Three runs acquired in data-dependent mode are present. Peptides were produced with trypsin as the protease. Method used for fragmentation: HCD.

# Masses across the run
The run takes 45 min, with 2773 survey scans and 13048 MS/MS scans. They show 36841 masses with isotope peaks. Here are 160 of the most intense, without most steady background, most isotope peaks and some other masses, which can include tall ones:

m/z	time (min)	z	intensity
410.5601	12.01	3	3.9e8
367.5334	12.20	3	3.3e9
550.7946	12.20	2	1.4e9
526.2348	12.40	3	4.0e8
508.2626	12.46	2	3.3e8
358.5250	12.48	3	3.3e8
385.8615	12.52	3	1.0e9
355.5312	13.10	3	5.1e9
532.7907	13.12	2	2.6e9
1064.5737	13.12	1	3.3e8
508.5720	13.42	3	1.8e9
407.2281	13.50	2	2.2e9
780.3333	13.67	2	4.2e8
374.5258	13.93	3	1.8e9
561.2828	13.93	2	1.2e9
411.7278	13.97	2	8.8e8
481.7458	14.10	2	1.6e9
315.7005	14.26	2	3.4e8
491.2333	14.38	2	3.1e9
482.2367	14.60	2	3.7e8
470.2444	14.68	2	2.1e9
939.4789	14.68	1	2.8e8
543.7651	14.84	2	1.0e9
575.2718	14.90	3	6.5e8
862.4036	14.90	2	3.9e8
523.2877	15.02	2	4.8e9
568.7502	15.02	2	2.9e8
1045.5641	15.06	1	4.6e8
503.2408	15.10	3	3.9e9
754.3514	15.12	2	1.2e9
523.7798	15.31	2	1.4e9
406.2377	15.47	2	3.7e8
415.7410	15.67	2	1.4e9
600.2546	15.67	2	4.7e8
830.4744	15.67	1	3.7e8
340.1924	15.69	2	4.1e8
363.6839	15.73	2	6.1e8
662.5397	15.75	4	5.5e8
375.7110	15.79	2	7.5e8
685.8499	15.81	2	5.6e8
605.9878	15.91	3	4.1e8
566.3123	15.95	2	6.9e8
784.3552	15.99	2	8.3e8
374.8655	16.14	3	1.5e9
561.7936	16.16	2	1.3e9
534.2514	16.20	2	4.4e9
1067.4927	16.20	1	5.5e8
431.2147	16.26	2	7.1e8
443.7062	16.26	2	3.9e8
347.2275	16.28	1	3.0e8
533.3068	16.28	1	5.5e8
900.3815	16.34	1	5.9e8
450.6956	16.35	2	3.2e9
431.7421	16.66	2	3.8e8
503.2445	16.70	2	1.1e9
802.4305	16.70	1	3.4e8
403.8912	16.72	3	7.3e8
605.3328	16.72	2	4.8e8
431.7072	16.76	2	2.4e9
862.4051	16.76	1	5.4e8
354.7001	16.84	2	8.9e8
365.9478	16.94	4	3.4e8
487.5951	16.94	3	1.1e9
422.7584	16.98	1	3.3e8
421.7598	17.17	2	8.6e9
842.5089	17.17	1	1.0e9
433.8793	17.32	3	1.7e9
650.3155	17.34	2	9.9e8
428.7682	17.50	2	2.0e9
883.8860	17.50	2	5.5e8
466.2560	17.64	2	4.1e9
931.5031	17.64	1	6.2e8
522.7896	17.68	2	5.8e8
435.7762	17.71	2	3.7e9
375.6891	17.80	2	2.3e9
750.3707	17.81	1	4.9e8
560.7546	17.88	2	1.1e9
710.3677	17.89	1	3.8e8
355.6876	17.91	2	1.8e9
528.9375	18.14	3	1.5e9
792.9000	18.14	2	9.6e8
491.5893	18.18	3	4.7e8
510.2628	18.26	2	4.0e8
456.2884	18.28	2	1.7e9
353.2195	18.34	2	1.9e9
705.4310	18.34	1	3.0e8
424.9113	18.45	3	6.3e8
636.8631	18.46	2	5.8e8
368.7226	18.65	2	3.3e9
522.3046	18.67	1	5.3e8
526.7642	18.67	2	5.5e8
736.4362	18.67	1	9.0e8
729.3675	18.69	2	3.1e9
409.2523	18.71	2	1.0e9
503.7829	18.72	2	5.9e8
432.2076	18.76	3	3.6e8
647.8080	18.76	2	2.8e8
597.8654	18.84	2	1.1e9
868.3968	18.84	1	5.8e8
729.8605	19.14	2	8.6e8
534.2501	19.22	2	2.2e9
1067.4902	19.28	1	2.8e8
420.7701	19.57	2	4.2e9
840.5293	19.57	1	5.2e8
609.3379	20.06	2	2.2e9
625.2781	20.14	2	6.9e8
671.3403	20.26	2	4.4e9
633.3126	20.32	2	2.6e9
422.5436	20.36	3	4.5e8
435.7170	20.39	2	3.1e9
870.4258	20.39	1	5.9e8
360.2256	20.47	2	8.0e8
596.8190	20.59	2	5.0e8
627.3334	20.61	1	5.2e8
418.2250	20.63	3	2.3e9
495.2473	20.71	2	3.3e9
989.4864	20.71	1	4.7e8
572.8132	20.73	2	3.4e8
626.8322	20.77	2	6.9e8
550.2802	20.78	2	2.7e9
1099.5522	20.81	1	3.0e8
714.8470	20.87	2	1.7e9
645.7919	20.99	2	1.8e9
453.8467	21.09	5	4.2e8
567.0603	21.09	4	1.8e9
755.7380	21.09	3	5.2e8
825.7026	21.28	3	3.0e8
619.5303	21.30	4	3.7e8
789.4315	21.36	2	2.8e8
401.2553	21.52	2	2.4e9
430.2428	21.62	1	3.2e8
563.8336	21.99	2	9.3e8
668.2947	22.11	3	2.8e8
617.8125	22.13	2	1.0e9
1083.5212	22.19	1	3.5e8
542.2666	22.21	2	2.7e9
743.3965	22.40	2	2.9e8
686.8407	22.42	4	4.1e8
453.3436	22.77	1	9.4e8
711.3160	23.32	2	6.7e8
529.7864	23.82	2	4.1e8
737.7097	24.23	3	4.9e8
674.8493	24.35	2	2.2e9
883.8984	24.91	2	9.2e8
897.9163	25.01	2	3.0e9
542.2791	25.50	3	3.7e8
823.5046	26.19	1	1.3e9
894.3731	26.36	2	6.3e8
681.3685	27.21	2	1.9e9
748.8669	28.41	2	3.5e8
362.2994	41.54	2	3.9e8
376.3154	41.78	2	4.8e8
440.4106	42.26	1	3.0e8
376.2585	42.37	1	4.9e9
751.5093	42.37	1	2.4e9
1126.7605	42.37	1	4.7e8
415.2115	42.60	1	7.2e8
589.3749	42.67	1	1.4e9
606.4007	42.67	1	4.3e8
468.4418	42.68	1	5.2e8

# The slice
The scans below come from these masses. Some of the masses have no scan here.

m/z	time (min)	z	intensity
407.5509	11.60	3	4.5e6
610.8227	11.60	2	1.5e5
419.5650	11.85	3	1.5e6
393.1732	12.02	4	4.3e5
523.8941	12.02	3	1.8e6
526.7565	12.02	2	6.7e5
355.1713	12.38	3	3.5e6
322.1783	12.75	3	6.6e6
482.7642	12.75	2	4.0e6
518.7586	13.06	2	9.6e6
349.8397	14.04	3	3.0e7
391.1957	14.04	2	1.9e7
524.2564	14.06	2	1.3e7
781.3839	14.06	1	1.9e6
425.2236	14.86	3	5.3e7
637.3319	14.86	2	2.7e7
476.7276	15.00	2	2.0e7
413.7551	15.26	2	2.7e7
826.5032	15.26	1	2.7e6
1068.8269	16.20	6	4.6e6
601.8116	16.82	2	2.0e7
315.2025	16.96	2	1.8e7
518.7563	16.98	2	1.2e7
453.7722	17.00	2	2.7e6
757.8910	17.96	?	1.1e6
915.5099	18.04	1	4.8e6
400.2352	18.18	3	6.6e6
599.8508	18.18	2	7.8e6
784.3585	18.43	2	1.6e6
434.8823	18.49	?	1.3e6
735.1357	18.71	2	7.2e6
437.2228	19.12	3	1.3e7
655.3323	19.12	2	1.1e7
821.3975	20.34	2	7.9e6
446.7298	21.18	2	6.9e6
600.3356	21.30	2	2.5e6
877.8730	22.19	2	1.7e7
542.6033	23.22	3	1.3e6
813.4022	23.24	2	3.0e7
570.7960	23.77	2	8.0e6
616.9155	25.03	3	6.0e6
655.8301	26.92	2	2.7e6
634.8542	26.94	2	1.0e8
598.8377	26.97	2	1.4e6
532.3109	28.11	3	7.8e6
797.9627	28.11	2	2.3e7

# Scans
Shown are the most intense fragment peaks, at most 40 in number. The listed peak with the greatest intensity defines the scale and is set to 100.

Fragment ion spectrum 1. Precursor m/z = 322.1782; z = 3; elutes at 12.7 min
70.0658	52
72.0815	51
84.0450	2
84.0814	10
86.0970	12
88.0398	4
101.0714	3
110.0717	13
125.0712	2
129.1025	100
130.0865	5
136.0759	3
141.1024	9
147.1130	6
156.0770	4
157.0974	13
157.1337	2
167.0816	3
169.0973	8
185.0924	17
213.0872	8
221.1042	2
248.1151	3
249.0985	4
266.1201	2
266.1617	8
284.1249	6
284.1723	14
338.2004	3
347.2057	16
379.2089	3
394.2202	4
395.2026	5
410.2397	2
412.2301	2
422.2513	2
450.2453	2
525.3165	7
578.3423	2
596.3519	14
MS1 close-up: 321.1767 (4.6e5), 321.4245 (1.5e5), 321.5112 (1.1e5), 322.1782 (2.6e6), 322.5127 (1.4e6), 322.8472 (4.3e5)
Annotated peaks: 70.0658 -> Imm-P, 72.0815 -> Imm-V, 84.0450 -> Imm-Q-NH3, 84.0814 -> Imm-K-NH3, 86.0970 -> Imm-L/I, 88.0398 -> Imm-D, 101.0714 -> Imm-Q, 110.0717 -> Imm-H, 129.1025 -> a2, 130.0865 -> y1-NH3, 141.1024 -> int(PA-CO), 147.1130 -> y1, 157.0974 -> b2, 169.0973 -> int(PA), 185.0924 -> int(DP-CO), 213.0872 -> int(DP), 266.1617 -> y2-H2O, 284.1249 -> int(DPA), 284.1723 -> y2, 347.2057 -> y6++, 379.2089 -> int(LQH), 394.2202 -> y3-H2O, 395.2026 -> y3-NH3, 410.2397 -> int(PALQ), 412.2301 -> y3, 450.2453 -> int(ALQH), 525.3165 -> y4, 596.3519 -> y5
Hits: {"GVDPALQHK": 0.99}

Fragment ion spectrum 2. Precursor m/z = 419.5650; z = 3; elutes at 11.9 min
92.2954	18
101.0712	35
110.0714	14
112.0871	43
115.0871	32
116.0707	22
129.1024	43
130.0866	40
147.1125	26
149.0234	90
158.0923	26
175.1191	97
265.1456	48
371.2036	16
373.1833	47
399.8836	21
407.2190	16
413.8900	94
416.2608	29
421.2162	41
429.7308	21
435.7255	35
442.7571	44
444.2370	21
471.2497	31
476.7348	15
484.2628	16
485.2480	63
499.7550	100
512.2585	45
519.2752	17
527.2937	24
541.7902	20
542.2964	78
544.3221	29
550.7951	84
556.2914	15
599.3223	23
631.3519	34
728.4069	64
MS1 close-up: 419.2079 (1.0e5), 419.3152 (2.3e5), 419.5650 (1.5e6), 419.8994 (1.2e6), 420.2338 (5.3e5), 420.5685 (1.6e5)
Annotated peaks: 101.0712 -> Imm-Q, 112.0871 -> Imm-R-NH3, 158.0923 -> y1-NH3, 175.1191 -> y1, 265.1456 -> b4++, 373.1833 -> b3, 413.8900 -> precursor-NH3+++, 416.2608 -> y3, 421.2162 -> b7++, 442.7571 -> y7++, 476.7348 -> b8-NH3++, 485.2480 -> b8++, 512.2585 -> b4-NH3, 527.2937 -> y4-NH3, 541.7902 -> b9++, 544.3221 -> y4, 550.7951 -> y9++, 631.3519 -> y5, 728.4069 -> y6
Hits: {"RTDRPSQQLR": 0.99}

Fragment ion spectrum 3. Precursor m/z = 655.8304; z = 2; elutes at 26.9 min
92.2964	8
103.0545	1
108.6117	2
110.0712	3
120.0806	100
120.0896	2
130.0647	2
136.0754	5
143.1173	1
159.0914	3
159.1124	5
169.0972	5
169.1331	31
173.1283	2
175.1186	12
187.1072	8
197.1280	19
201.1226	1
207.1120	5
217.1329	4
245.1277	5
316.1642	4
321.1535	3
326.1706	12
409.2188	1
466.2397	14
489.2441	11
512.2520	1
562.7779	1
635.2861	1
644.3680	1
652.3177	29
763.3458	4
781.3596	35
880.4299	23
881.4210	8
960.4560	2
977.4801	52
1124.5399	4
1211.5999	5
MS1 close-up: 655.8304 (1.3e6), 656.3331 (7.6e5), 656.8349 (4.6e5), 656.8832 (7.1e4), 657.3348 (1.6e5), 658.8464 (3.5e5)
Annotated peaks: 120.0806 -> Imm-F, 136.0754 -> Imm-Y, 159.0914 -> Imm-W, 159.1124 -> a2, 169.0972 -> b2-H2O, 169.1331 -> int(PV-CO), 175.1186 -> y1, 187.1072 -> b2, 197.1280 -> int(PV), 217.1329 -> int(FP-CO), 245.1277 -> int(FP), 316.1642 -> b3-H2O, 321.1535 -> y2-NH3, 326.1706 -> int(PVE), 409.2188 -> y3, 466.2397 -> y4, 489.2441 -> y8++, 512.2520 -> int(PVEW), 562.7779 -> y9++, 635.2861 -> y5-NH3, 652.3177 -> y5, 763.3458 -> y6-H2O, 781.3596 -> y6, 880.4299 -> y7, 960.4560 -> y8-NH3, 977.4801 -> y8, 1124.5399 -> y9
Hits: {"VSFPVEWGAYR": 0.99}

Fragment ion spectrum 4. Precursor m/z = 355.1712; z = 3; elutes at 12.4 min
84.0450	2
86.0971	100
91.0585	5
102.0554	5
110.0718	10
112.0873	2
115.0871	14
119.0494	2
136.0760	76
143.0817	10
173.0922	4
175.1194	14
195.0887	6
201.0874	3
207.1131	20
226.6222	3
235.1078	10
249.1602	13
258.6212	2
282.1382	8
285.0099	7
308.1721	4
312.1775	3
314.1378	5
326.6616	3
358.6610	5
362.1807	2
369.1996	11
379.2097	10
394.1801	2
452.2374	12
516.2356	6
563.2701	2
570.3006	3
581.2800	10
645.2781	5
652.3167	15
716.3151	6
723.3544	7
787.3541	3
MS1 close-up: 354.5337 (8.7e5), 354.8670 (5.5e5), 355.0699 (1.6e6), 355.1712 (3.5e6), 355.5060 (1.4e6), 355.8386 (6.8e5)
Annotated peaks: 84.0450 -> Imm-E-H2O, 86.0971 -> Imm-L/I, 102.0554 -> Imm-E, 110.0718 -> Imm-H, 112.0873 -> Imm-R-NH3, 115.0871 -> int(AA-CO), 136.0760 -> Imm-Y, 143.0817 -> int(AA), 173.0922 -> int(AE-CO), 175.1194 -> y1, 195.0887 -> int(GH), 201.0874 -> int(AE), 207.1131 -> int(YA-CO), 226.6222 -> y4-CH4SO++, 235.1078 -> int(YA), 249.1602 -> a2, 258.6212 -> y4++, 312.1775 -> y2, 314.1378 -> y5-H2O++, 326.6616 -> y6-CH4SO++, 358.6610 -> y6++, 362.1807 -> y7-CH4SO++, 369.1996 -> y3, 394.1801 -> y7++, 452.2374 -> y4-CH4SO, 516.2356 -> y4, 581.2800 -> y5-CH4SO, 645.2781 -> y5, 652.3167 -> y6-CH4SO, 716.3151 -> y6, 723.3544 -> y7-CH4SO, 787.3541 -> y7
Hits: {"IYAAEM[+15.9949]GHR": 0.99}

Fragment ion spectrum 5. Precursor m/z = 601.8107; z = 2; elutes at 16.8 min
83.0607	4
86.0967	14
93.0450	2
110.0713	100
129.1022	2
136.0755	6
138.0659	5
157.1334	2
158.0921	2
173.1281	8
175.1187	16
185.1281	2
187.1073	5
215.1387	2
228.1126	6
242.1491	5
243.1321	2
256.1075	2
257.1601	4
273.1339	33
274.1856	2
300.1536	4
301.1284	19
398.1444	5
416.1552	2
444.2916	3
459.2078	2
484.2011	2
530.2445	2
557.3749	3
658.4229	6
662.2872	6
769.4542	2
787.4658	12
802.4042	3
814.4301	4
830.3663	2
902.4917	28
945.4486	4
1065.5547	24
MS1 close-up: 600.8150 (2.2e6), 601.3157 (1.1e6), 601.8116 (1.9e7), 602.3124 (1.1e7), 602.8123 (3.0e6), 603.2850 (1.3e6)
Annotated peaks: 86.0967 -> Imm-L/I, 110.0713 -> Imm-H, 136.0755 -> Imm-Y, 157.1334 -> int(LA-CO), 158.0921 -> y1-NH3, 175.1187 -> y1, 185.1281 -> int(LA), 215.1387 -> int(TL), 257.1601 -> y2-NH3, 273.1339 -> a2, 274.1856 -> y2, 301.1284 -> b2, 398.1444 -> b3-H2O, 416.1552 -> b3, 444.2916 -> y4, 459.2078 -> int(DETL), 557.3749 -> y5, 658.4229 -> y6, 769.4542 -> y7-H2O, 787.4658 -> y7, 830.3663 -> b7, 902.4917 -> y8, 1065.5547 -> y9
Hits: {"HYDETLAVVR": 0.99}

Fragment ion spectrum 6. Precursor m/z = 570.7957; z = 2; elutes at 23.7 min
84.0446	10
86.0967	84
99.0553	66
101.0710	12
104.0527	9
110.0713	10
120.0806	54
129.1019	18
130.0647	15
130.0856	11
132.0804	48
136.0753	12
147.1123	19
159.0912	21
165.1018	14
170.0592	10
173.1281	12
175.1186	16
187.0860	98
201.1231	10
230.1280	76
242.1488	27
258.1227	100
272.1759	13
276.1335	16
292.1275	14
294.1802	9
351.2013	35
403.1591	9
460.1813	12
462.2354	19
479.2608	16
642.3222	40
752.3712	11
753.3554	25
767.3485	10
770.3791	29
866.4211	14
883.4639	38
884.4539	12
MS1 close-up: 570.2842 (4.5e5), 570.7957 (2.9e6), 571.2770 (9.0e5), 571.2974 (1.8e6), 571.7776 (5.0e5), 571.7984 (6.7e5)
Annotated peaks: 84.0446 -> Imm-Q-NH3, 86.0967 -> Imm-L/I, 101.0710 -> Imm-Q, 120.0806 -> Imm-F, 129.1019 -> y1-H2O, 130.0856 -> y1-NH3, 136.0753 -> Imm-Y, 147.1123 -> y1, 159.0912 -> Imm-W, 230.1280 -> a2, 242.1488 -> int(IQ), 258.1227 -> b2, 292.1275 -> int(QY), 294.1802 -> y2, 351.2013 -> y3, 462.2354 -> y4-NH3, 479.2608 -> y4, 642.3222 -> y5, 753.3554 -> y6-NH3, 770.3791 -> y6, 883.4639 -> y7
Hits: {"AWIQYQGFK": 0.99}

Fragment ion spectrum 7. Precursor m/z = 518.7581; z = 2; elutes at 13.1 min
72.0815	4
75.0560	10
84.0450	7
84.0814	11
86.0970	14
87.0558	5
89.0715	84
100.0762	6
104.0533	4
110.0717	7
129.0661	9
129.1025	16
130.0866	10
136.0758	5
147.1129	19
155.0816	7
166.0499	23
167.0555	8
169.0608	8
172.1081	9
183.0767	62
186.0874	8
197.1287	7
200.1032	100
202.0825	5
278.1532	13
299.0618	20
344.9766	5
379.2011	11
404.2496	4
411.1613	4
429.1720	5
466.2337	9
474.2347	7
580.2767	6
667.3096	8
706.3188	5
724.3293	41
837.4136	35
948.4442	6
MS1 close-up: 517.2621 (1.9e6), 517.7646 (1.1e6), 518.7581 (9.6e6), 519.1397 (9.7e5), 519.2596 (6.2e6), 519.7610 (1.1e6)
Annotated peaks: 84.0450 -> Imm-Q-NH3, 84.0814 -> Imm-K-NH3, 86.0970 -> Imm-L/I, 87.0558 -> Imm-N, 104.0533 -> Imm-M, 129.1025 -> y1-H2O, 130.0866 -> y1-NH3, 147.1129 -> y1, 172.1081 -> a2, 183.0767 -> b2-NH3, 200.1032 -> b2, 202.0825 -> int(SN), 278.1532 -> y2, 379.2011 -> y3, 466.2337 -> y4, 474.2347 -> y9-H2O++, 580.2767 -> y5, 667.3096 -> y6, 706.3188 -> y7-H2O, 724.3293 -> y7, 837.4136 -> y8, 948.4442 -> y9-NH3
Hits: {"AQLGSNSTMK": 0.99}

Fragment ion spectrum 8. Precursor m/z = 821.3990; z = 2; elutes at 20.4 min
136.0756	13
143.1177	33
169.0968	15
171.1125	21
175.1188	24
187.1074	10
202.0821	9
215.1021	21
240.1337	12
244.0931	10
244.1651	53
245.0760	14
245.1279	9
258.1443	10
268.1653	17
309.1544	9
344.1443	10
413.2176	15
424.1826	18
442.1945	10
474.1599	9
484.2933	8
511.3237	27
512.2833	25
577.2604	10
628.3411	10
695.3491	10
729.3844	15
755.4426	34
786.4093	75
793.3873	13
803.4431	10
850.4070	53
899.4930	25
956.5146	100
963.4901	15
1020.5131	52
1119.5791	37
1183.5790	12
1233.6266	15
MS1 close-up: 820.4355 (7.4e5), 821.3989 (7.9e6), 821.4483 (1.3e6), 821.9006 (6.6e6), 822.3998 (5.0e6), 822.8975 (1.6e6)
Annotated peaks: 136.0756 -> Imm-Y, 143.1177 -> a2, 171.1125 -> b2, 175.1188 -> y1, 240.1337 -> b3-H2O, 258.1443 -> b3, 442.1945 -> b5-NH3, 628.3411 -> y5-CH4SO, 729.3844 -> y6-CH4SO, 786.4093 -> y7-CH4SO, 793.3873 -> y6, 850.4070 -> y7, 899.4930 -> y8-CH4SO, 956.5146 -> y9-CH4SO, 963.4901 -> y8, 1020.5131 -> y9, 1119.5791 -> y10-CH4SO, 1183.5790 -> y10, 1233.6266 -> y11-CH4SO
Hits: {"GLSSNYGLGTQEM[+15.9949]LR": 0.99}

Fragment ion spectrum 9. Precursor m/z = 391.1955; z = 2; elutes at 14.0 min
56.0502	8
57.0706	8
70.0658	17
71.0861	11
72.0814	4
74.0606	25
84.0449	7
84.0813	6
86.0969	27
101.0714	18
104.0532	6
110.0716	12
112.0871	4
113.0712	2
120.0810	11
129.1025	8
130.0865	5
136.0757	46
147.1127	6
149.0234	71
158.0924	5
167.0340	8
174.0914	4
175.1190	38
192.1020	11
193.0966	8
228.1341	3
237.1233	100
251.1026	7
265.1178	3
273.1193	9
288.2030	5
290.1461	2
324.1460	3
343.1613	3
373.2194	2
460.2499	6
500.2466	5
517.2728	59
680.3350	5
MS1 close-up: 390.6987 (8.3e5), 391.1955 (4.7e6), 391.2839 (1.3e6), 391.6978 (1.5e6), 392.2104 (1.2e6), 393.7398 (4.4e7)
Annotated peaks: 74.0606 -> a1, 86.0969 -> Imm-L/I, 112.0871 -> Imm-R-NH3, 136.0757 -> Imm-Y, 158.0924 -> y1-NH3, 175.1190 -> y1, 228.1341 -> int(GGL), 237.1233 -> a2, 265.1178 -> b2, 273.1193 -> y2-NH3, 290.1461 -> y2, 343.1613 -> int(GGLD), 460.2499 -> y4, 500.2466 -> y5-NH3, 517.2728 -> y5, 680.3350 -> y6
Hits: {"TYGGLDR": 0.99}

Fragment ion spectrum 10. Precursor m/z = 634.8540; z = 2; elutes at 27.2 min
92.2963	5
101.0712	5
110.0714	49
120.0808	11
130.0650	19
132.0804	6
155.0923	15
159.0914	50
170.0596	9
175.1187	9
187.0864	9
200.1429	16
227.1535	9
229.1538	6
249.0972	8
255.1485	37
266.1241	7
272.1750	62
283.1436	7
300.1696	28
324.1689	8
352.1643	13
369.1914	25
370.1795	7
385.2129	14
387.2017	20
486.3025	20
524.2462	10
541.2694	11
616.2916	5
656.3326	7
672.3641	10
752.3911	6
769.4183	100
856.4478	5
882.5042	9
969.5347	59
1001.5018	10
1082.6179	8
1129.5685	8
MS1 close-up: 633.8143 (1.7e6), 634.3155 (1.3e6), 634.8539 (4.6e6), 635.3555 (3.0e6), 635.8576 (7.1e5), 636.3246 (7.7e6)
Annotated peaks: 159.0914 -> Imm-W, 229.1538 -> y2, 272.1750 -> a2, 300.1696 -> b2, 369.1914 -> b3-H2O, 385.2129 -> y7++, 387.2017 -> b3, 486.3025 -> y4, 541.2694 -> int(PGETR), 672.3641 -> y6, 752.3911 -> y7-NH3, 769.4183 -> y7, 882.5042 -> y8, 969.5347 -> y9, 1082.6179 -> y10
Hits: {"WLSLPGETRPL": 0.99}

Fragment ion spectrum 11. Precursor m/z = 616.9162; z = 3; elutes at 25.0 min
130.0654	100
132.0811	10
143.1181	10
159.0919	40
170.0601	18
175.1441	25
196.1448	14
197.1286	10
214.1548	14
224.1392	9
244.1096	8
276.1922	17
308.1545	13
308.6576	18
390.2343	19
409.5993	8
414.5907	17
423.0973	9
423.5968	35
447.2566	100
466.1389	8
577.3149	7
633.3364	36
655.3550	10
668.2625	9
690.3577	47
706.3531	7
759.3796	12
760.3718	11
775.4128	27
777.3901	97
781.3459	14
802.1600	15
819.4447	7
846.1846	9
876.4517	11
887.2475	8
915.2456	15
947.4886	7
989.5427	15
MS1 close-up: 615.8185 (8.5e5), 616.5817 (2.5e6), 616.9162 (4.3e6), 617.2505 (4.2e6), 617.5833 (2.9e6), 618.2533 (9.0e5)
Annotated peaks: -
Hits: unassigned

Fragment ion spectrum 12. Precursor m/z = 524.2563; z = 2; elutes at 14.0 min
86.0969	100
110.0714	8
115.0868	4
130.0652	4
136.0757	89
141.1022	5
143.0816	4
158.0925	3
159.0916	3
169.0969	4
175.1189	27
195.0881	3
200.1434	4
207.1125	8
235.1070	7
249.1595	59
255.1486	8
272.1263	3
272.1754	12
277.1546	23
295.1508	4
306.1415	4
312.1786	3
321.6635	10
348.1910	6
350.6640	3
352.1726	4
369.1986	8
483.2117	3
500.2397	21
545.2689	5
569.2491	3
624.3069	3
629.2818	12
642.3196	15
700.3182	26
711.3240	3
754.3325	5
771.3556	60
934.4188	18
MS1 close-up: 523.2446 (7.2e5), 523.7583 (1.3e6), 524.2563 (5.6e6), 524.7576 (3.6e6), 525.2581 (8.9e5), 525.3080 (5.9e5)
Compared with scan 4, this peptide measures about 15.99 Da lighter. The peaks in common include scan 4's y1, y2 and y3. Shifted by that mass, divided by the ion's charge: that scan's y4 to 500.2397, y5 to 629.2818, y6 to 700.3182, y6++ to 350.6640, y7 to 771.3556.
Annotated peaks: 86.0969 -> Imm-L/I, 110.0714 -> Imm-H, 115.0868 -> int(AA-CO), 136.0757 -> Imm-Y, 143.0816 -> int(AA), 158.0925 -> y1-NH3, 175.1189 -> y1, 195.0881 -> int(GH), 207.1125 -> int(YA-CO), 235.1070 -> int(YA), 249.1595 -> a2, 272.1263 -> int(AAE), 277.1546 -> b2, 295.1508 -> y2-NH3, 306.1415 -> y5-H2O++, 312.1786 -> y2, 348.1910 -> b3, 350.6640 -> y6++, 352.1726 -> y3-NH3, 369.1986 -> y3, 483.2117 -> y4-NH3, 500.2397 -> y4, 629.2818 -> y5, 700.3182 -> y6, 754.3325 -> y7-NH3, 771.3556 -> y7, 934.4188 -> y8
Hits: {"IYAAEMGHR": 0.99}

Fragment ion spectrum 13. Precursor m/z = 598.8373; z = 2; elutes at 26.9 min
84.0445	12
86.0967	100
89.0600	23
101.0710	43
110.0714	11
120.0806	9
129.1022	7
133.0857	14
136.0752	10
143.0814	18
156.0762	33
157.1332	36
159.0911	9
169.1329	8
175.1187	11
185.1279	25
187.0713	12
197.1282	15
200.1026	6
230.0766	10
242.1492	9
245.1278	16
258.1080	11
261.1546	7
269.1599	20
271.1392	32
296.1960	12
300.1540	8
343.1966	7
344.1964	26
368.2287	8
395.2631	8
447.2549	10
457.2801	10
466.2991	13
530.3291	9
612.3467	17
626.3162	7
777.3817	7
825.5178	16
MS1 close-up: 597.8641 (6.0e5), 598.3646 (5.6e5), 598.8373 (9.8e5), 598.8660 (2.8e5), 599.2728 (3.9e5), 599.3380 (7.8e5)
Annotated peaks: 84.0445 -> Imm-E-H2O, 86.0967 -> Imm-L/I, 110.0714 -> Imm-H, 120.0806 -> Imm-F, 156.0762 -> y1, 157.1332 -> a2, 185.1279 -> b2, 187.0713 -> int(GE), 242.1492 -> b3, 245.1278 -> int(PF), 258.1080 -> int(AGE), 269.1599 -> y2, 300.1540 -> int(GEL), 344.1964 -> int(PFV), 368.2287 -> y3, 457.2801 -> int(PFVL), 612.3467 -> y5
Hits: {"LAGELTPFVLH": 0.99}

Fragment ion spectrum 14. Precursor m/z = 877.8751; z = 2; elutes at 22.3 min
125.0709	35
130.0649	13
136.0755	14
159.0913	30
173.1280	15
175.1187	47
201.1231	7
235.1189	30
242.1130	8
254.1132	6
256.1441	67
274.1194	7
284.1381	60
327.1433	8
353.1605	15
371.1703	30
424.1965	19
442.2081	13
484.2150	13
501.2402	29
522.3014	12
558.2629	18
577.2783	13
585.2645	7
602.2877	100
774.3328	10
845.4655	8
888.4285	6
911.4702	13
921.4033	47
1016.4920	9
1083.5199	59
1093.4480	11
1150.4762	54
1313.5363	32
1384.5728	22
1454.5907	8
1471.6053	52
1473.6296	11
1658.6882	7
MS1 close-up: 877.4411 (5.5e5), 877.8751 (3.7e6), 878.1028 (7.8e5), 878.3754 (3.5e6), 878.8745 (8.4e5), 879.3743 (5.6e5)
Annotated peaks: 136.0755 -> Imm-Y, 159.0913 -> Imm-W, 175.1187 -> y1, 256.1441 -> a2, 274.1194 -> int(WS), 284.1381 -> b2, 353.1605 -> b3-H2O, 371.1703 -> b3, 424.1965 -> b4-H2O, 442.2081 -> b4, 484.2150 -> y4-NH3, 501.2402 -> y4, 585.2645 -> y5-NH3, 602.2877 -> y5, 774.3328 -> y7, 921.4033 -> y8, 1093.4480 -> y10, 1150.4762 -> y11, 1313.5363 -> y12, 1384.5728 -> y13, 1454.5907 -> y14-NH3, 1471.6053 -> y14
Hits: {"PWSAYGGDFGDTPNDR": 0.99}

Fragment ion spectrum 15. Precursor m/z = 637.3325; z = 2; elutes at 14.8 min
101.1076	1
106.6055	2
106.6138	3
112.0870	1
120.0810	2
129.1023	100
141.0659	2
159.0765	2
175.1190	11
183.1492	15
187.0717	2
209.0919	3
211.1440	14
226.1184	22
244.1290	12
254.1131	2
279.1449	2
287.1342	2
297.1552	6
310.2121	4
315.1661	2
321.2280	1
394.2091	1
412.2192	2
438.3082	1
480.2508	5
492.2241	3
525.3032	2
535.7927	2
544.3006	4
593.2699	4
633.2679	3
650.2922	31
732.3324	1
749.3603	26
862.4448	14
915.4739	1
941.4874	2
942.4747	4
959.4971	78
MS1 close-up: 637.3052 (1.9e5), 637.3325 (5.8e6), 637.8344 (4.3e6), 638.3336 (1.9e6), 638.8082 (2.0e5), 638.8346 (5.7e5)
Annotated peaks: 101.1076 -> Imm-K, 112.0870 -> Imm-R-NH3, 159.0765 -> a2, 175.1190 -> y1, 183.1492 -> int(PL-CO), 187.0717 -> b2, 211.1440 -> int(PL), 244.1290 -> int(DK), 287.1342 -> y2-NH3, 297.1552 -> b3-H2O, 310.2121 -> int(PLV), 315.1661 -> b3, 394.2091 -> b4-H2O, 412.2192 -> b4, 438.3082 -> int(KPLV), 480.2508 -> y9++, 492.2241 -> y4, 525.3032 -> b5, 544.3006 -> y10++, 593.2699 -> y5, 633.2679 -> y6-NH3, 650.2922 -> y6, 732.3324 -> y7-NH3, 749.3603 -> y7, 862.4448 -> y8, 941.4874 -> y9-H2O, 942.4747 -> y9-NH3, 959.4971 -> y9
Hits: {"ADKPLVGTGMER": 0.99}

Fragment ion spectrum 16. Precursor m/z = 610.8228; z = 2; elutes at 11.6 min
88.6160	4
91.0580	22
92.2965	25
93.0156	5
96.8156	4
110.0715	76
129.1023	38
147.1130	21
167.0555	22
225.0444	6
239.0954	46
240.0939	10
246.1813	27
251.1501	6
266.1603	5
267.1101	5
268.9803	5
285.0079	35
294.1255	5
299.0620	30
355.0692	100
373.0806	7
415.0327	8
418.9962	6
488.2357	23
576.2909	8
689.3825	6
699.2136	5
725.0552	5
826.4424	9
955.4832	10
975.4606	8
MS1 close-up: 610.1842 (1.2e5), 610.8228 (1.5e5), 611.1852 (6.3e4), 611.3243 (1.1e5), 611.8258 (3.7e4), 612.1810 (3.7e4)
Annotated peaks: 110.0715 -> Imm-H, 129.1023 -> y1-H2O, 147.1130 -> y1, 246.1813 -> y2, 266.1603 -> b2, 488.2357 -> b9++, 689.3825 -> y7, 826.4424 -> y8, 955.4832 -> y9, 975.4606 -> b9
Hits: {"HKEHLGTGDVK": 0.99}

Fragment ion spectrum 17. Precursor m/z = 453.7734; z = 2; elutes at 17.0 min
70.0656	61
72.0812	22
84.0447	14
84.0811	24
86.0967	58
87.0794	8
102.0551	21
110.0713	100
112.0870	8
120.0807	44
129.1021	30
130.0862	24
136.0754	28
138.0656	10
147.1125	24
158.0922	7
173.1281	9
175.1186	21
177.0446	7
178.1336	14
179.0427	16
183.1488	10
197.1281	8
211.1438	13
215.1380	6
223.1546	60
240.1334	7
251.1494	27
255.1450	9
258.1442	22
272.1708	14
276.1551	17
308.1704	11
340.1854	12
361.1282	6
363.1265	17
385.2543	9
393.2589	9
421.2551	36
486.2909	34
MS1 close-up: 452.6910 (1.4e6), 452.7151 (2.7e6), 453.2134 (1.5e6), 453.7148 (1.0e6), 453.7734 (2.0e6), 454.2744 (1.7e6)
Annotated peaks: 70.0656 -> Imm-P, 84.0447 -> Imm-E-H2O, 84.0811 -> Imm-K-NH3, 86.0967 -> Imm-L/I, 102.0551 -> Imm-E, 110.0713 -> Imm-H, 129.1021 -> y1-H2O, 130.0862 -> y1-NH3, 147.1125 -> y1, 183.1488 -> int(IP-CO), 211.1438 -> int(IP), 223.1546 -> a2, 251.1494 -> b2, 258.1442 -> y2-H2O, 276.1551 -> y2, 308.1704 -> b3, 340.1854 -> int(PLE), 393.2589 -> a4, 421.2551 -> b4, 486.2909 -> y4
Hits: {"HIGIPLEK": 0.99}

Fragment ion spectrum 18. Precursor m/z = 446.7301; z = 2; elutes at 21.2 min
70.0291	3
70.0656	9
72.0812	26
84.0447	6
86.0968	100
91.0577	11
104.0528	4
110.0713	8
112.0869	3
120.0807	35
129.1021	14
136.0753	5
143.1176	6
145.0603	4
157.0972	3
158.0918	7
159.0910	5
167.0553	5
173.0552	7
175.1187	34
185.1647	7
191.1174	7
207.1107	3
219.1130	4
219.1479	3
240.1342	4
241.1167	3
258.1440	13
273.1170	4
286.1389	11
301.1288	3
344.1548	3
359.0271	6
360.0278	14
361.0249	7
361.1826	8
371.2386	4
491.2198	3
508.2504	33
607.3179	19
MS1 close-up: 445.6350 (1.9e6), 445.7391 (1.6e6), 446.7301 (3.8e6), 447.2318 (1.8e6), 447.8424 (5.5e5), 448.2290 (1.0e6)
Annotated peaks: 72.0812 -> Imm-V, 84.0447 -> Imm-E-H2O, 86.0968 -> Imm-L/I, 112.0869 -> Imm-R-NH3, 120.0807 -> Imm-F, 129.1021 -> a2, 157.0972 -> b2, 158.0918 -> y1-NH3, 175.1187 -> y1
Hits: {"GVDEIFGR": 0.35}

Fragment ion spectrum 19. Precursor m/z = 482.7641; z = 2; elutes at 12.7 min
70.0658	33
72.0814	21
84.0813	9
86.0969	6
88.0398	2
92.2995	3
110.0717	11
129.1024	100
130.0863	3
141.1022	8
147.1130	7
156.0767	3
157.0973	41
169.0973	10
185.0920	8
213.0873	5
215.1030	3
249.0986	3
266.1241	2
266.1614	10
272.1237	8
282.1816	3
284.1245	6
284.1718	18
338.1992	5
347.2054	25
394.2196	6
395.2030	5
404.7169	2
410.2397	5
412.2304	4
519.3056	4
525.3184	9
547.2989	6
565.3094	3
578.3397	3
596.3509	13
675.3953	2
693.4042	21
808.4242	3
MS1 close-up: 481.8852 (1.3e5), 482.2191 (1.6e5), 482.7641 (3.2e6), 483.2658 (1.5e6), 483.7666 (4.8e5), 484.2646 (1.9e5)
The same neutral mass as scan 1, at another charge and at about the same time. The peaks in common include that scan's b2, y1, y2, y3, y4, y5 and y6++.
Annotated peaks: 70.0658 -> Imm-P, 72.0814 -> Imm-V, 84.0813 -> Imm-K-NH3, 86.0969 -> Imm-L/I, 88.0398 -> Imm-D, 110.0717 -> Imm-H, 129.1024 -> a2, 130.0863 -> y1-NH3, 141.1022 -> int(PA-CO), 147.1130 -> y1, 157.0973 -> b2, 169.0973 -> int(PA), 185.0920 -> int(DP-CO), 213.0873 -> int(DP), 215.1030 -> int(VD), 266.1241 -> int(QH), 266.1614 -> y2-H2O, 272.1237 -> b3, 282.1816 -> int(PAL), 284.1245 -> int(DPA), 284.1718 -> y2, 347.2054 -> y6++, 394.2196 -> y3-H2O, 395.2030 -> y3-NH3, 404.7169 -> y7++, 410.2397 -> int(PALQ), 412.2304 -> y3, 525.3184 -> y4, 547.2989 -> int(PALQH), 596.3509 -> y5, 693.4042 -> y6, 808.4242 -> y7
Hits: {"GVDPALQHK": 0.99}

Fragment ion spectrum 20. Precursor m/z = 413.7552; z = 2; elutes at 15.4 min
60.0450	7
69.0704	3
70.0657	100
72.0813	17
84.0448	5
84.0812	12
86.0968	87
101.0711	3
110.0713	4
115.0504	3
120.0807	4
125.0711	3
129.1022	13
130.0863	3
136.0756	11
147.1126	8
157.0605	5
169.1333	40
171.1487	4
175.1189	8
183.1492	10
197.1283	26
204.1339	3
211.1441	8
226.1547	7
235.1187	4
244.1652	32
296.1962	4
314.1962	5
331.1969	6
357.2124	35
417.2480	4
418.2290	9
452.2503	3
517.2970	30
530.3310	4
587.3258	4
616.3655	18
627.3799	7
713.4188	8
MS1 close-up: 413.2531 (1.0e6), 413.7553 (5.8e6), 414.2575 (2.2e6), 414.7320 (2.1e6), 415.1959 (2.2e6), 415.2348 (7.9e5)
Annotated peaks: 60.0450 -> Imm-S, 70.0657 -> Imm-P, 72.0813 -> Imm-V, 84.0812 -> Imm-K-NH3, 86.0968 -> Imm-L/I, 129.1022 -> y1-H2O, 130.0863 -> y1-NH3, 147.1126 -> y1, 169.1333 -> int(PV-CO), 183.1492 -> a2, 197.1283 -> int(PV), 211.1441 -> b2, 226.1547 -> y2-H2O, 244.1652 -> y2, 296.1962 -> int(PVV), 331.1969 -> y3, 357.2124 -> y7++, 418.2290 -> y4, 517.2970 -> y5, 616.3655 -> y6, 713.4188 -> y7
Hits: {"IPVVSSPK": 0.99}

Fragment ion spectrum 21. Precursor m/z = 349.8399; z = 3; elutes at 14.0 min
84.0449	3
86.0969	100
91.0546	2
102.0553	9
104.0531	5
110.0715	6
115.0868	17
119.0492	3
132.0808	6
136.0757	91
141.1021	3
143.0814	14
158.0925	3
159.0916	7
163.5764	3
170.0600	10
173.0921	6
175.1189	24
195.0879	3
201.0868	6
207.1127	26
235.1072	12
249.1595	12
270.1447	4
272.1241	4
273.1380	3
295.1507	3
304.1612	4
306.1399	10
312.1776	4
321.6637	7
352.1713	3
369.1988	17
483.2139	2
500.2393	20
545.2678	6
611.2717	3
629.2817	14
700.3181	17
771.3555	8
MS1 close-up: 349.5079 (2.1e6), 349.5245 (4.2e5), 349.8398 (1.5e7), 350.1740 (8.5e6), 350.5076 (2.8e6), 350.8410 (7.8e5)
Same neutral mass as scan 12, at another charge and at about the same time. Shared peaks include that scan's y1, y2, y3, y4, y5, y6 and y7.
Annotated peaks: 84.0449 -> Imm-E-H2O, 86.0969 -> Imm-L/I, 102.0553 -> Imm-E, 104.0531 -> Imm-M, 110.0715 -> Imm-H, 115.0868 -> int(AA-CO), 136.0757 -> Imm-Y, 143.0814 -> int(AA), 158.0925 -> y1-NH3, 173.0921 -> int(AE-CO), 175.1189 -> y1, 195.0879 -> int(GH), 201.0868 -> int(AE), 207.1127 -> int(YA-CO), 235.1072 -> int(YA), 249.1595 -> a2, 272.1241 -> int(AAE), 295.1507 -> y2-NH3, 306.1399 -> y5-H2O++, 312.1776 -> y2, 352.1713 -> y3-NH3, 369.1988 -> y3, 483.2139 -> y4-NH3, 500.2393 -> y4, 611.2717 -> y5-H2O, 629.2817 -> y5, 700.3181 -> y6, 771.3555 -> y7
Hits: {"IYAAEMGHR": 0.99}

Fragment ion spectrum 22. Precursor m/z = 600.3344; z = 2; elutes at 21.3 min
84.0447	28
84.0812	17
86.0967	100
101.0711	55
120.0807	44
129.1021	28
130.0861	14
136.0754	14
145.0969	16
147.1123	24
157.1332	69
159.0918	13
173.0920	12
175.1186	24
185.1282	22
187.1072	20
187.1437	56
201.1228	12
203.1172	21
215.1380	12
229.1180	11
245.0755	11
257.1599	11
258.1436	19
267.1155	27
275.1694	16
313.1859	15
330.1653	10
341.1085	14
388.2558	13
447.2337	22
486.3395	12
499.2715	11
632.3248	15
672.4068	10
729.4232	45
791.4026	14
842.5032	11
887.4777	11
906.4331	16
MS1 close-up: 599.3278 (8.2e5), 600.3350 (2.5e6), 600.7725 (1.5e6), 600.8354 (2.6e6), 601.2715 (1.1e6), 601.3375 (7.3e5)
Annotated peaks: 84.0447 -> Imm-E-H2O, 84.0812 -> Imm-K-NH3, 86.0967 -> Imm-L/I, 101.0711 -> Imm-Q, 129.1021 -> y1-H2O, 130.0861 -> y1-NH3, 147.1123 -> y1, 157.1332 -> a2, 185.1282 -> b2, 257.1599 -> y2-H2O, 258.1436 -> y2-NH3, 275.1694 -> y2, 313.1859 -> b3, 388.2558 -> y3, 499.2715 -> y9-H2O++, 632.3248 -> y5, 887.4777 -> y8
Hits: {"AIQAALDELQK": 0.99}

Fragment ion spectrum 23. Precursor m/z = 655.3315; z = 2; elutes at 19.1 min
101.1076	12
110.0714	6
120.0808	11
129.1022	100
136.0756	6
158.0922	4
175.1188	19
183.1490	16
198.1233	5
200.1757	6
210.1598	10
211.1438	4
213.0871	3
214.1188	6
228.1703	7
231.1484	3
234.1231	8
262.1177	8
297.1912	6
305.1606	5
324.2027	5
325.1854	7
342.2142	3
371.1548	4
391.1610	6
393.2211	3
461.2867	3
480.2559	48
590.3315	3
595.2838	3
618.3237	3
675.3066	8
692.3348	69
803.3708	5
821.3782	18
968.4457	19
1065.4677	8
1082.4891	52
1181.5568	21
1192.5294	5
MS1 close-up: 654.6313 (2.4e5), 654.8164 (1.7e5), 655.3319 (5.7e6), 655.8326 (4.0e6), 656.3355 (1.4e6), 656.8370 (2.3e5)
Annotated peaks: 101.1076 -> a1, 120.0808 -> Imm-F, 158.0922 -> y1-NH3, 175.1188 -> y1, 200.1757 -> a2, 210.1598 -> b2-H2O, 211.1438 -> b2-NH3, 213.0871 -> int(PD), 214.1188 -> int(VN), 228.1703 -> b2, 234.1231 -> int(NF-CO), 262.1177 -> int(NF), 305.1606 -> y2-NH3, 324.2027 -> b3-H2O, 325.1854 -> b3-NH3, 342.2142 -> b3, 371.1548 -> int(PDSA), 391.1610 -> int(NFE), 393.2211 -> y3, 480.2559 -> y4, 590.3315 -> a5, 595.2838 -> y5, 618.3237 -> b5, 675.3066 -> y6-NH3, 692.3348 -> y6, 803.3708 -> y7-H2O, 821.3782 -> y7, 968.4457 -> y8, 1065.4677 -> y9-NH3, 1082.4891 -> y9, 1181.5568 -> y10
Hits: {"KVNFEPDSAFR": 0.99}

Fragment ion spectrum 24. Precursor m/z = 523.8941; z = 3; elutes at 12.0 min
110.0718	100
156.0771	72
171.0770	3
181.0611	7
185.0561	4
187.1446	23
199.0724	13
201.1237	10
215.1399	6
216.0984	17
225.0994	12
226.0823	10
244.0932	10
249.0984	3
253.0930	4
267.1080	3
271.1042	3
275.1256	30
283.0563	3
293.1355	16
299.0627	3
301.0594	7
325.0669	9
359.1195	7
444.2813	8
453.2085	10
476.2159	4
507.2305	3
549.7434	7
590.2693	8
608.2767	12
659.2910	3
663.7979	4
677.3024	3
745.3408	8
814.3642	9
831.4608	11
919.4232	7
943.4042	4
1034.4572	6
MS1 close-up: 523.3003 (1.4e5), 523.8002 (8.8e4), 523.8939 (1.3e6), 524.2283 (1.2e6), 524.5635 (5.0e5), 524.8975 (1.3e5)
Annotated peaks: 110.0718 -> Imm-H, 156.0771 -> y1, 201.1237 -> int(TV), 216.0984 -> a2, 225.0994 -> int(HS), 226.0823 -> b2-H2O, 244.0932 -> b2, 249.0984 -> int(EH-H2O), 253.0930 -> int(DH), 267.1080 -> int(EH), 275.1256 -> y2-H2O, 293.1355 -> y2, 359.1195 -> b3, 453.2085 -> int(HTVD), 476.2159 -> y8-H2O++, 507.2305 -> y4, 549.7434 -> y9++, 590.2693 -> y5-H2O, 608.2767 -> y5, 663.7979 -> y11++, 745.3408 -> y6, 814.3642 -> y7-H2O
Hits: {"NEDIEHSHTVDHH": 0.99}

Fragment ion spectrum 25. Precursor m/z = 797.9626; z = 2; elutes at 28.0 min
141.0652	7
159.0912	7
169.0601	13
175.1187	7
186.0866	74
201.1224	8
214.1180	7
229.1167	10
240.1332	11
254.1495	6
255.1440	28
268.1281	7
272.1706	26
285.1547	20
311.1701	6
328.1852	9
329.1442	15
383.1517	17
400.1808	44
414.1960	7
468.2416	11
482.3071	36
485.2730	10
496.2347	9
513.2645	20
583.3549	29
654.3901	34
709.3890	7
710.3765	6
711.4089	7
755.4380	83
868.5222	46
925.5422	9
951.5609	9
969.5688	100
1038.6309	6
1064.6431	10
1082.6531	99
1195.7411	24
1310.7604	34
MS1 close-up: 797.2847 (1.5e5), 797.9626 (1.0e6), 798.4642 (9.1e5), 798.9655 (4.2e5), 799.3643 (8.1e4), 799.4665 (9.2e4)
Annotated peaks: 169.0601 -> b2-NH3, 175.1187 -> y1, 186.0866 -> b2, 201.1224 -> int(DI-CO), 214.1180 -> int(NV), 229.1167 -> int(DI), 255.1440 -> y2-NH3, 268.1281 -> b3-NH3, 272.1706 -> y2, 285.1547 -> b3, 328.1852 -> int(VDI), 329.1442 -> int(NVD), 383.1517 -> b4-NH3, 400.1808 -> b4, 482.3071 -> y4, 485.2730 -> a5, 496.2347 -> b5-NH3, 513.2645 -> b5, 583.3549 -> y5, 654.3901 -> y6, 709.3890 -> b7-H2O, 755.4380 -> y7, 868.5222 -> y8, 951.5609 -> y9-H2O, 969.5688 -> y9, 1064.6431 -> y10-H2O, 1082.6531 -> y10, 1195.7411 -> y11, 1310.7604 -> y12
Hits: {"ANVDILTLTATPIPR": 0.99}

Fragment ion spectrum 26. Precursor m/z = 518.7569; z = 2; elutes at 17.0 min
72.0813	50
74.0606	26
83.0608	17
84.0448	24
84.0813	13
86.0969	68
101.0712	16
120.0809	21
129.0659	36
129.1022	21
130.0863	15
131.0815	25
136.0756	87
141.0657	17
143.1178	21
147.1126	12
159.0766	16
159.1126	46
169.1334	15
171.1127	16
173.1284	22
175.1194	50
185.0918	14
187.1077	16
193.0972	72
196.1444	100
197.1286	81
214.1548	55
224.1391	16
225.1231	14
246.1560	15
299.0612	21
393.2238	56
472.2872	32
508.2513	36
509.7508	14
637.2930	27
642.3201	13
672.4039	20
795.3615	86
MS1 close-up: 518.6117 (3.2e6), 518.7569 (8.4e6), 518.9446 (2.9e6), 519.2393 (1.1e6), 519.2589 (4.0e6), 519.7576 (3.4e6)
Annotated peaks: 74.0606 -> Imm-T, 84.0448 -> Imm-E-H2O, 86.0969 -> Imm-L/I, 101.0712 -> a1, 120.0809 -> Imm-F, 175.1194 -> y1, 214.1548 -> a2, 224.1391 -> b2-H2O, 225.1231 -> b2-NH3, 246.1560 -> y2, 393.2238 -> y3, 508.2513 -> y4, 509.7508 -> precursor-H2O++, 637.2930 -> y5, 795.3615 -> y7
Hits: {"QIGTEDFAR": 0.99}

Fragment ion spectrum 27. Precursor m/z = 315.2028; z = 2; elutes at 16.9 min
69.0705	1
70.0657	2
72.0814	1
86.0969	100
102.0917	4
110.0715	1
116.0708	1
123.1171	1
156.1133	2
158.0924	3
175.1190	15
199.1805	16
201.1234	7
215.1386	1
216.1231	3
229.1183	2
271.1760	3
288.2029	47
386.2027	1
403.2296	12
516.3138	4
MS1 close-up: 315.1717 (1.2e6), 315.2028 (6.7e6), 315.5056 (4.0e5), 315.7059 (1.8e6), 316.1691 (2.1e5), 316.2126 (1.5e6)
Annotated peaks: 86.0969 -> Imm-L/I, 199.1805 -> a2, 386.2027 -> y5-NH3, 403.2296 -> y5, 516.3138 -> y6
Hits: {"ILAAGGK": 0.40}

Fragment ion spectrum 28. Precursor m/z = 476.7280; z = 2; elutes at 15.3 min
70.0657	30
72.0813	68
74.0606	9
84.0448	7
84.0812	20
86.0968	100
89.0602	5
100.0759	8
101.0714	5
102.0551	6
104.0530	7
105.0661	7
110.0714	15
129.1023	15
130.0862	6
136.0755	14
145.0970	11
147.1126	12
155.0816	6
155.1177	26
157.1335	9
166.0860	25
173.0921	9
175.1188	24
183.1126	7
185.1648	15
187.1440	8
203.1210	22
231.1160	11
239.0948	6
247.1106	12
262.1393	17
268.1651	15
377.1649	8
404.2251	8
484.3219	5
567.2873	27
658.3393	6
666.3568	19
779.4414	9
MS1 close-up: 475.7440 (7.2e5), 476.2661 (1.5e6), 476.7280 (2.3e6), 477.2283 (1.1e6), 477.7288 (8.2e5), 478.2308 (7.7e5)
Annotated peaks: 72.0813 -> Imm-V, 84.0812 -> Imm-K-NH3, 104.0530 -> Imm-M, 129.1023 -> y1-H2O, 130.0862 -> y1-NH3, 147.1126 -> y1, 203.1210 -> a2, 231.1160 -> b2, 262.1393 -> y2, 377.1649 -> y3, 658.3393 -> y6-CH4SO
Hits: {"VMVM[+15.9949]VDDK": 0.70, "VM[+15.9949]VMVDDK": 0.25}

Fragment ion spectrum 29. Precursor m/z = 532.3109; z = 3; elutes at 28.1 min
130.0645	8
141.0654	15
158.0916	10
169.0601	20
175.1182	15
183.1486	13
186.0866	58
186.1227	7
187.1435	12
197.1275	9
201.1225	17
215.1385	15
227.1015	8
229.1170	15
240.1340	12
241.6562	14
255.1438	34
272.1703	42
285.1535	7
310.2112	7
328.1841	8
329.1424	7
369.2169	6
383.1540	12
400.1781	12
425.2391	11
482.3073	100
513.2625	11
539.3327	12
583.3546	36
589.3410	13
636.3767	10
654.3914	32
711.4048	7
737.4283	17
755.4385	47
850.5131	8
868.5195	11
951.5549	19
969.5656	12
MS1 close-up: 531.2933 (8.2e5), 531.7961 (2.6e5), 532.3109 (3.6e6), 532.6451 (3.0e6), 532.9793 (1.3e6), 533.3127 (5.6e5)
Same neutral mass as scan 25, in a different charge state and at about the same time. The peaks in common include scan 25's y1, y2, y4, y5, y6, y7, y8 and y9.
Annotated peaks: 158.0916 -> a2, 169.0601 -> b2-NH3, 175.1182 -> y1, 186.0866 -> b2, 187.1435 -> int(LT-CO), 197.1275 -> int(LT-H2O), 201.1225 -> int(DI-CO), 215.1385 -> int(LT), 229.1170 -> int(DI), 241.6562 -> y4++, 255.1438 -> y2-NH3, 272.1703 -> y2, 285.1535 -> b3, 328.1841 -> int(VDI), 329.1424 -> int(NVD), 369.2169 -> y7-H2O++, 383.1540 -> b4-NH3, 400.1781 -> b4, 482.3073 -> y4, 513.2625 -> b5, 583.3546 -> y5, 636.3767 -> y6-H2O, 654.3914 -> y6, 737.4283 -> y7-H2O, 755.4385 -> y7, 850.5131 -> y8-H2O, 868.5195 -> y8, 951.5549 -> y9-H2O, 969.5656 -> y9
Hits: {"ANVDILTLTATPIPR": 0.99}

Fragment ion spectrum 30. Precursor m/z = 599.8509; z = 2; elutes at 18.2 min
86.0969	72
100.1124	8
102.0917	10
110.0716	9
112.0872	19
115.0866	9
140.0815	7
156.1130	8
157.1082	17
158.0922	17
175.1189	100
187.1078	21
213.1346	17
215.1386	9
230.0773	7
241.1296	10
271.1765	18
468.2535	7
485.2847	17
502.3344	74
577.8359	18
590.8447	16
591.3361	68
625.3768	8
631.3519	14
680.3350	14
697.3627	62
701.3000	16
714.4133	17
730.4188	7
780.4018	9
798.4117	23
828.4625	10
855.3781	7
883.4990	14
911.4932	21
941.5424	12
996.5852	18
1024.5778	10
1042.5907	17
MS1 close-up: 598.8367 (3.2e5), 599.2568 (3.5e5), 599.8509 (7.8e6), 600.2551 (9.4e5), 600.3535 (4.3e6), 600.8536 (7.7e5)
Annotated peaks: 86.0969 -> Imm-L/I, 112.0872 -> Imm-R-NH3, 157.1082 -> y1-H2O, 158.0922 -> y1-NH3, 175.1189 -> y1, 215.1386 -> int(TI), 241.1296 -> b2-NH3, 271.1765 -> y2-NH3, 468.2535 -> b4-NH3, 485.2847 -> b4, 502.3344 -> y4, 590.8447 -> precursor-H2O++, 591.3361 -> precursor-NH3++, 680.3350 -> b6-NH3, 697.3627 -> b6, 714.4133 -> y6, 780.4018 -> b7-H2O, 798.4117 -> b7, 828.4625 -> y7, 883.4990 -> a8, 911.4932 -> b8, 941.5424 -> y8, 996.5852 -> a9, 1024.5778 -> b9, 1042.5907 -> y9
Hits: {"RTINPDTLIR": 0.99}

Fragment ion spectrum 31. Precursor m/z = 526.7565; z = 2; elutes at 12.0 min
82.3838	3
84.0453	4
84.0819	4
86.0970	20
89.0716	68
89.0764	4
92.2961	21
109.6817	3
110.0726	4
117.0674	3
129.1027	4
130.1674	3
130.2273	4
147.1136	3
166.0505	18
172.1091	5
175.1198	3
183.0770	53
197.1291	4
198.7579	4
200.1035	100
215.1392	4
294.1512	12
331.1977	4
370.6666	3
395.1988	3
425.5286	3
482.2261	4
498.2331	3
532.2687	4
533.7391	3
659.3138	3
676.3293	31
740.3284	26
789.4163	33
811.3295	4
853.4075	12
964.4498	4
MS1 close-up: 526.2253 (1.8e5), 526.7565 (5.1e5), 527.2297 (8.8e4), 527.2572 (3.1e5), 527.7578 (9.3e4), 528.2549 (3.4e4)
Compared with scan 7, the neutral mass is about 16.00 Da heavier. Recurring here: scan 7's b2 and y1. Moved by the same mass: scan 7's y2 to 294.1512, y3 to 395.1988, y4 to 482.2261, y7 to 740.3284, y8 to 853.4075.
Annotated peaks: 84.0453 -> Imm-Q-NH3, 84.0819 -> Imm-K-NH3, 86.0970 -> Imm-L/I, 129.1027 -> y1-H2O, 147.1136 -> y1, 172.1091 -> a2, 183.0770 -> b2-NH3, 200.1035 -> b2, 294.1512 -> y2, 331.1977 -> y3-CH4SO, 370.6666 -> y7++, 395.1988 -> y3, 482.2261 -> y4, 676.3293 -> y7-CH4SO, 740.3284 -> y7, 789.4163 -> y8-CH4SO, 853.4075 -> y8, 964.4498 -> y9-NH3
Hits: {"AQLGSNSTM[+15.9949]K": 0.99}

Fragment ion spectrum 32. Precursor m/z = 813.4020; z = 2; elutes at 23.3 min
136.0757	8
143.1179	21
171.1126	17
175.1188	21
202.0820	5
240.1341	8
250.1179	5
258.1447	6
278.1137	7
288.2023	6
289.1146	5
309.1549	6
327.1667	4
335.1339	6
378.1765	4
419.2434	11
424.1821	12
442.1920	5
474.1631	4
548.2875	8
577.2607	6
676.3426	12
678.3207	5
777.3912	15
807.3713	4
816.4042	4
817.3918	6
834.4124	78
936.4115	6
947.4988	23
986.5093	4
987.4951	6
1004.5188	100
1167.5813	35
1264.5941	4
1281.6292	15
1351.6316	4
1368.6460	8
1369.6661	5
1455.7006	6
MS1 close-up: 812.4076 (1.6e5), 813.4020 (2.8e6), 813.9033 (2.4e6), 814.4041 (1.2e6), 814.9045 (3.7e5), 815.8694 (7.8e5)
Relative to scan 8, this peptide measures about 15.99 Da lighter. Recurring here: that scan's b2, b3 and y1. Moved by the same mass: scan 8's y6 to 777.3912, y7 to 834.4124, y8 to 947.4988, y9 to 1004.5188, y10 to 1167.5813.
Annotated peaks: 136.0757 -> Imm-Y, 143.1179 -> a2, 171.1126 -> b2, 175.1188 -> y1, 202.0820 -> int(SN), 240.1341 -> b3-H2O, 250.1179 -> int(NY-CO), 258.1447 -> b3, 278.1137 -> int(NY), 288.2023 -> y2, 289.1146 -> int(SSN), 327.1667 -> b4-H2O, 335.1339 -> int(NYG), 419.2434 -> y3, 442.1920 -> b5-NH3, 548.2875 -> y4, 676.3426 -> y5, 777.3912 -> y6, 816.4042 -> y7-H2O, 817.3918 -> y7-NH3, 834.4124 -> y7, 947.4988 -> y8, 986.5093 -> y9-H2O, 987.4951 -> y9-NH3, 1004.5188 -> y9, 1167.5813 -> y10, 1264.5941 -> y11-NH3, 1281.6292 -> y11, 1351.6316 -> y12-NH3, 1368.6460 -> y12, 1455.7006 -> y13
Hits: {"GLSSNYGLGTQEMLR": 0.99}

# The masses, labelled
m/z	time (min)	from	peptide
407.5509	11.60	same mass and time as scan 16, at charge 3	HKEHLGTGDVK
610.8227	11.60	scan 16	HKEHLGTGDVK
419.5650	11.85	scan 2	RTDRPSQQLR
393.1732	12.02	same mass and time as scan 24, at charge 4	NEDIEHSHTVDHH
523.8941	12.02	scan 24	NEDIEHSHTVDHH
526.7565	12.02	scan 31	AQLGSNSTM[+15.9949]K
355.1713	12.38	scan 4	IYAAEM[+15.9949]GHR
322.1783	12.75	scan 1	GVDPALQHK
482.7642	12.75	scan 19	GVDPALQHK
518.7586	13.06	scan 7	AQLGSNSTMK
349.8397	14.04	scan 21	IYAAEMGHR
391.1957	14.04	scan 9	TYGGLDR
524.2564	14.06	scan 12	IYAAEMGHR
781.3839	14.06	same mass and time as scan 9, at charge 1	TYGGLDR
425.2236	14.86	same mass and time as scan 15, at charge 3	ADKPLVGTGMER
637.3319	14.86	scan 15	ADKPLVGTGMER
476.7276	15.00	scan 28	VMVM[+15.9949]VDDK (site uncertain)
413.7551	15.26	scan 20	IPVVSSPK
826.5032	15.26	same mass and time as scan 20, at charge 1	IPVVSSPK
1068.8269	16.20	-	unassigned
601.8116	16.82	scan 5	HYDETLAVVR
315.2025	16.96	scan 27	ILAAGGK (only a guess)
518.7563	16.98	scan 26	QIGTEDFAR
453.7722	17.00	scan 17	HIGIPLEK
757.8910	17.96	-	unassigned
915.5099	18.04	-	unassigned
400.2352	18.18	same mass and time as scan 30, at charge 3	RTINPDTLIR
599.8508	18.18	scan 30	RTINPDTLIR
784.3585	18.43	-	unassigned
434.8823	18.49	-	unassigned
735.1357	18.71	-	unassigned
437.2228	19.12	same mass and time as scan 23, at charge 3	KVNFEPDSAFR
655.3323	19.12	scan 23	KVNFEPDSAFR
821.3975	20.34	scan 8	GLSSNYGLGTQEM[+15.9949]LR
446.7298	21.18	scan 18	GVDEIFGR (only a guess)
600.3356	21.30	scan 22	AIQAALDELQK
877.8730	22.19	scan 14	PWSAYGGDFGDTPNDR
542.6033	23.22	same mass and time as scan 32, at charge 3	GLSSNYGLGTQEMLR
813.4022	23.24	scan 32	GLSSNYGLGTQEMLR
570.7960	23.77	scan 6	AWIQYQGFK
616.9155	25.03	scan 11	unassigned
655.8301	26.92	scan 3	VSFPVEWGAYR
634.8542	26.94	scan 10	WLSLPGETRPL
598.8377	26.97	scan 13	LAGELTPFVLH
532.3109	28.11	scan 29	ANVDILTLTATPIPR
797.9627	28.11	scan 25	ANVDILTLTATPIPR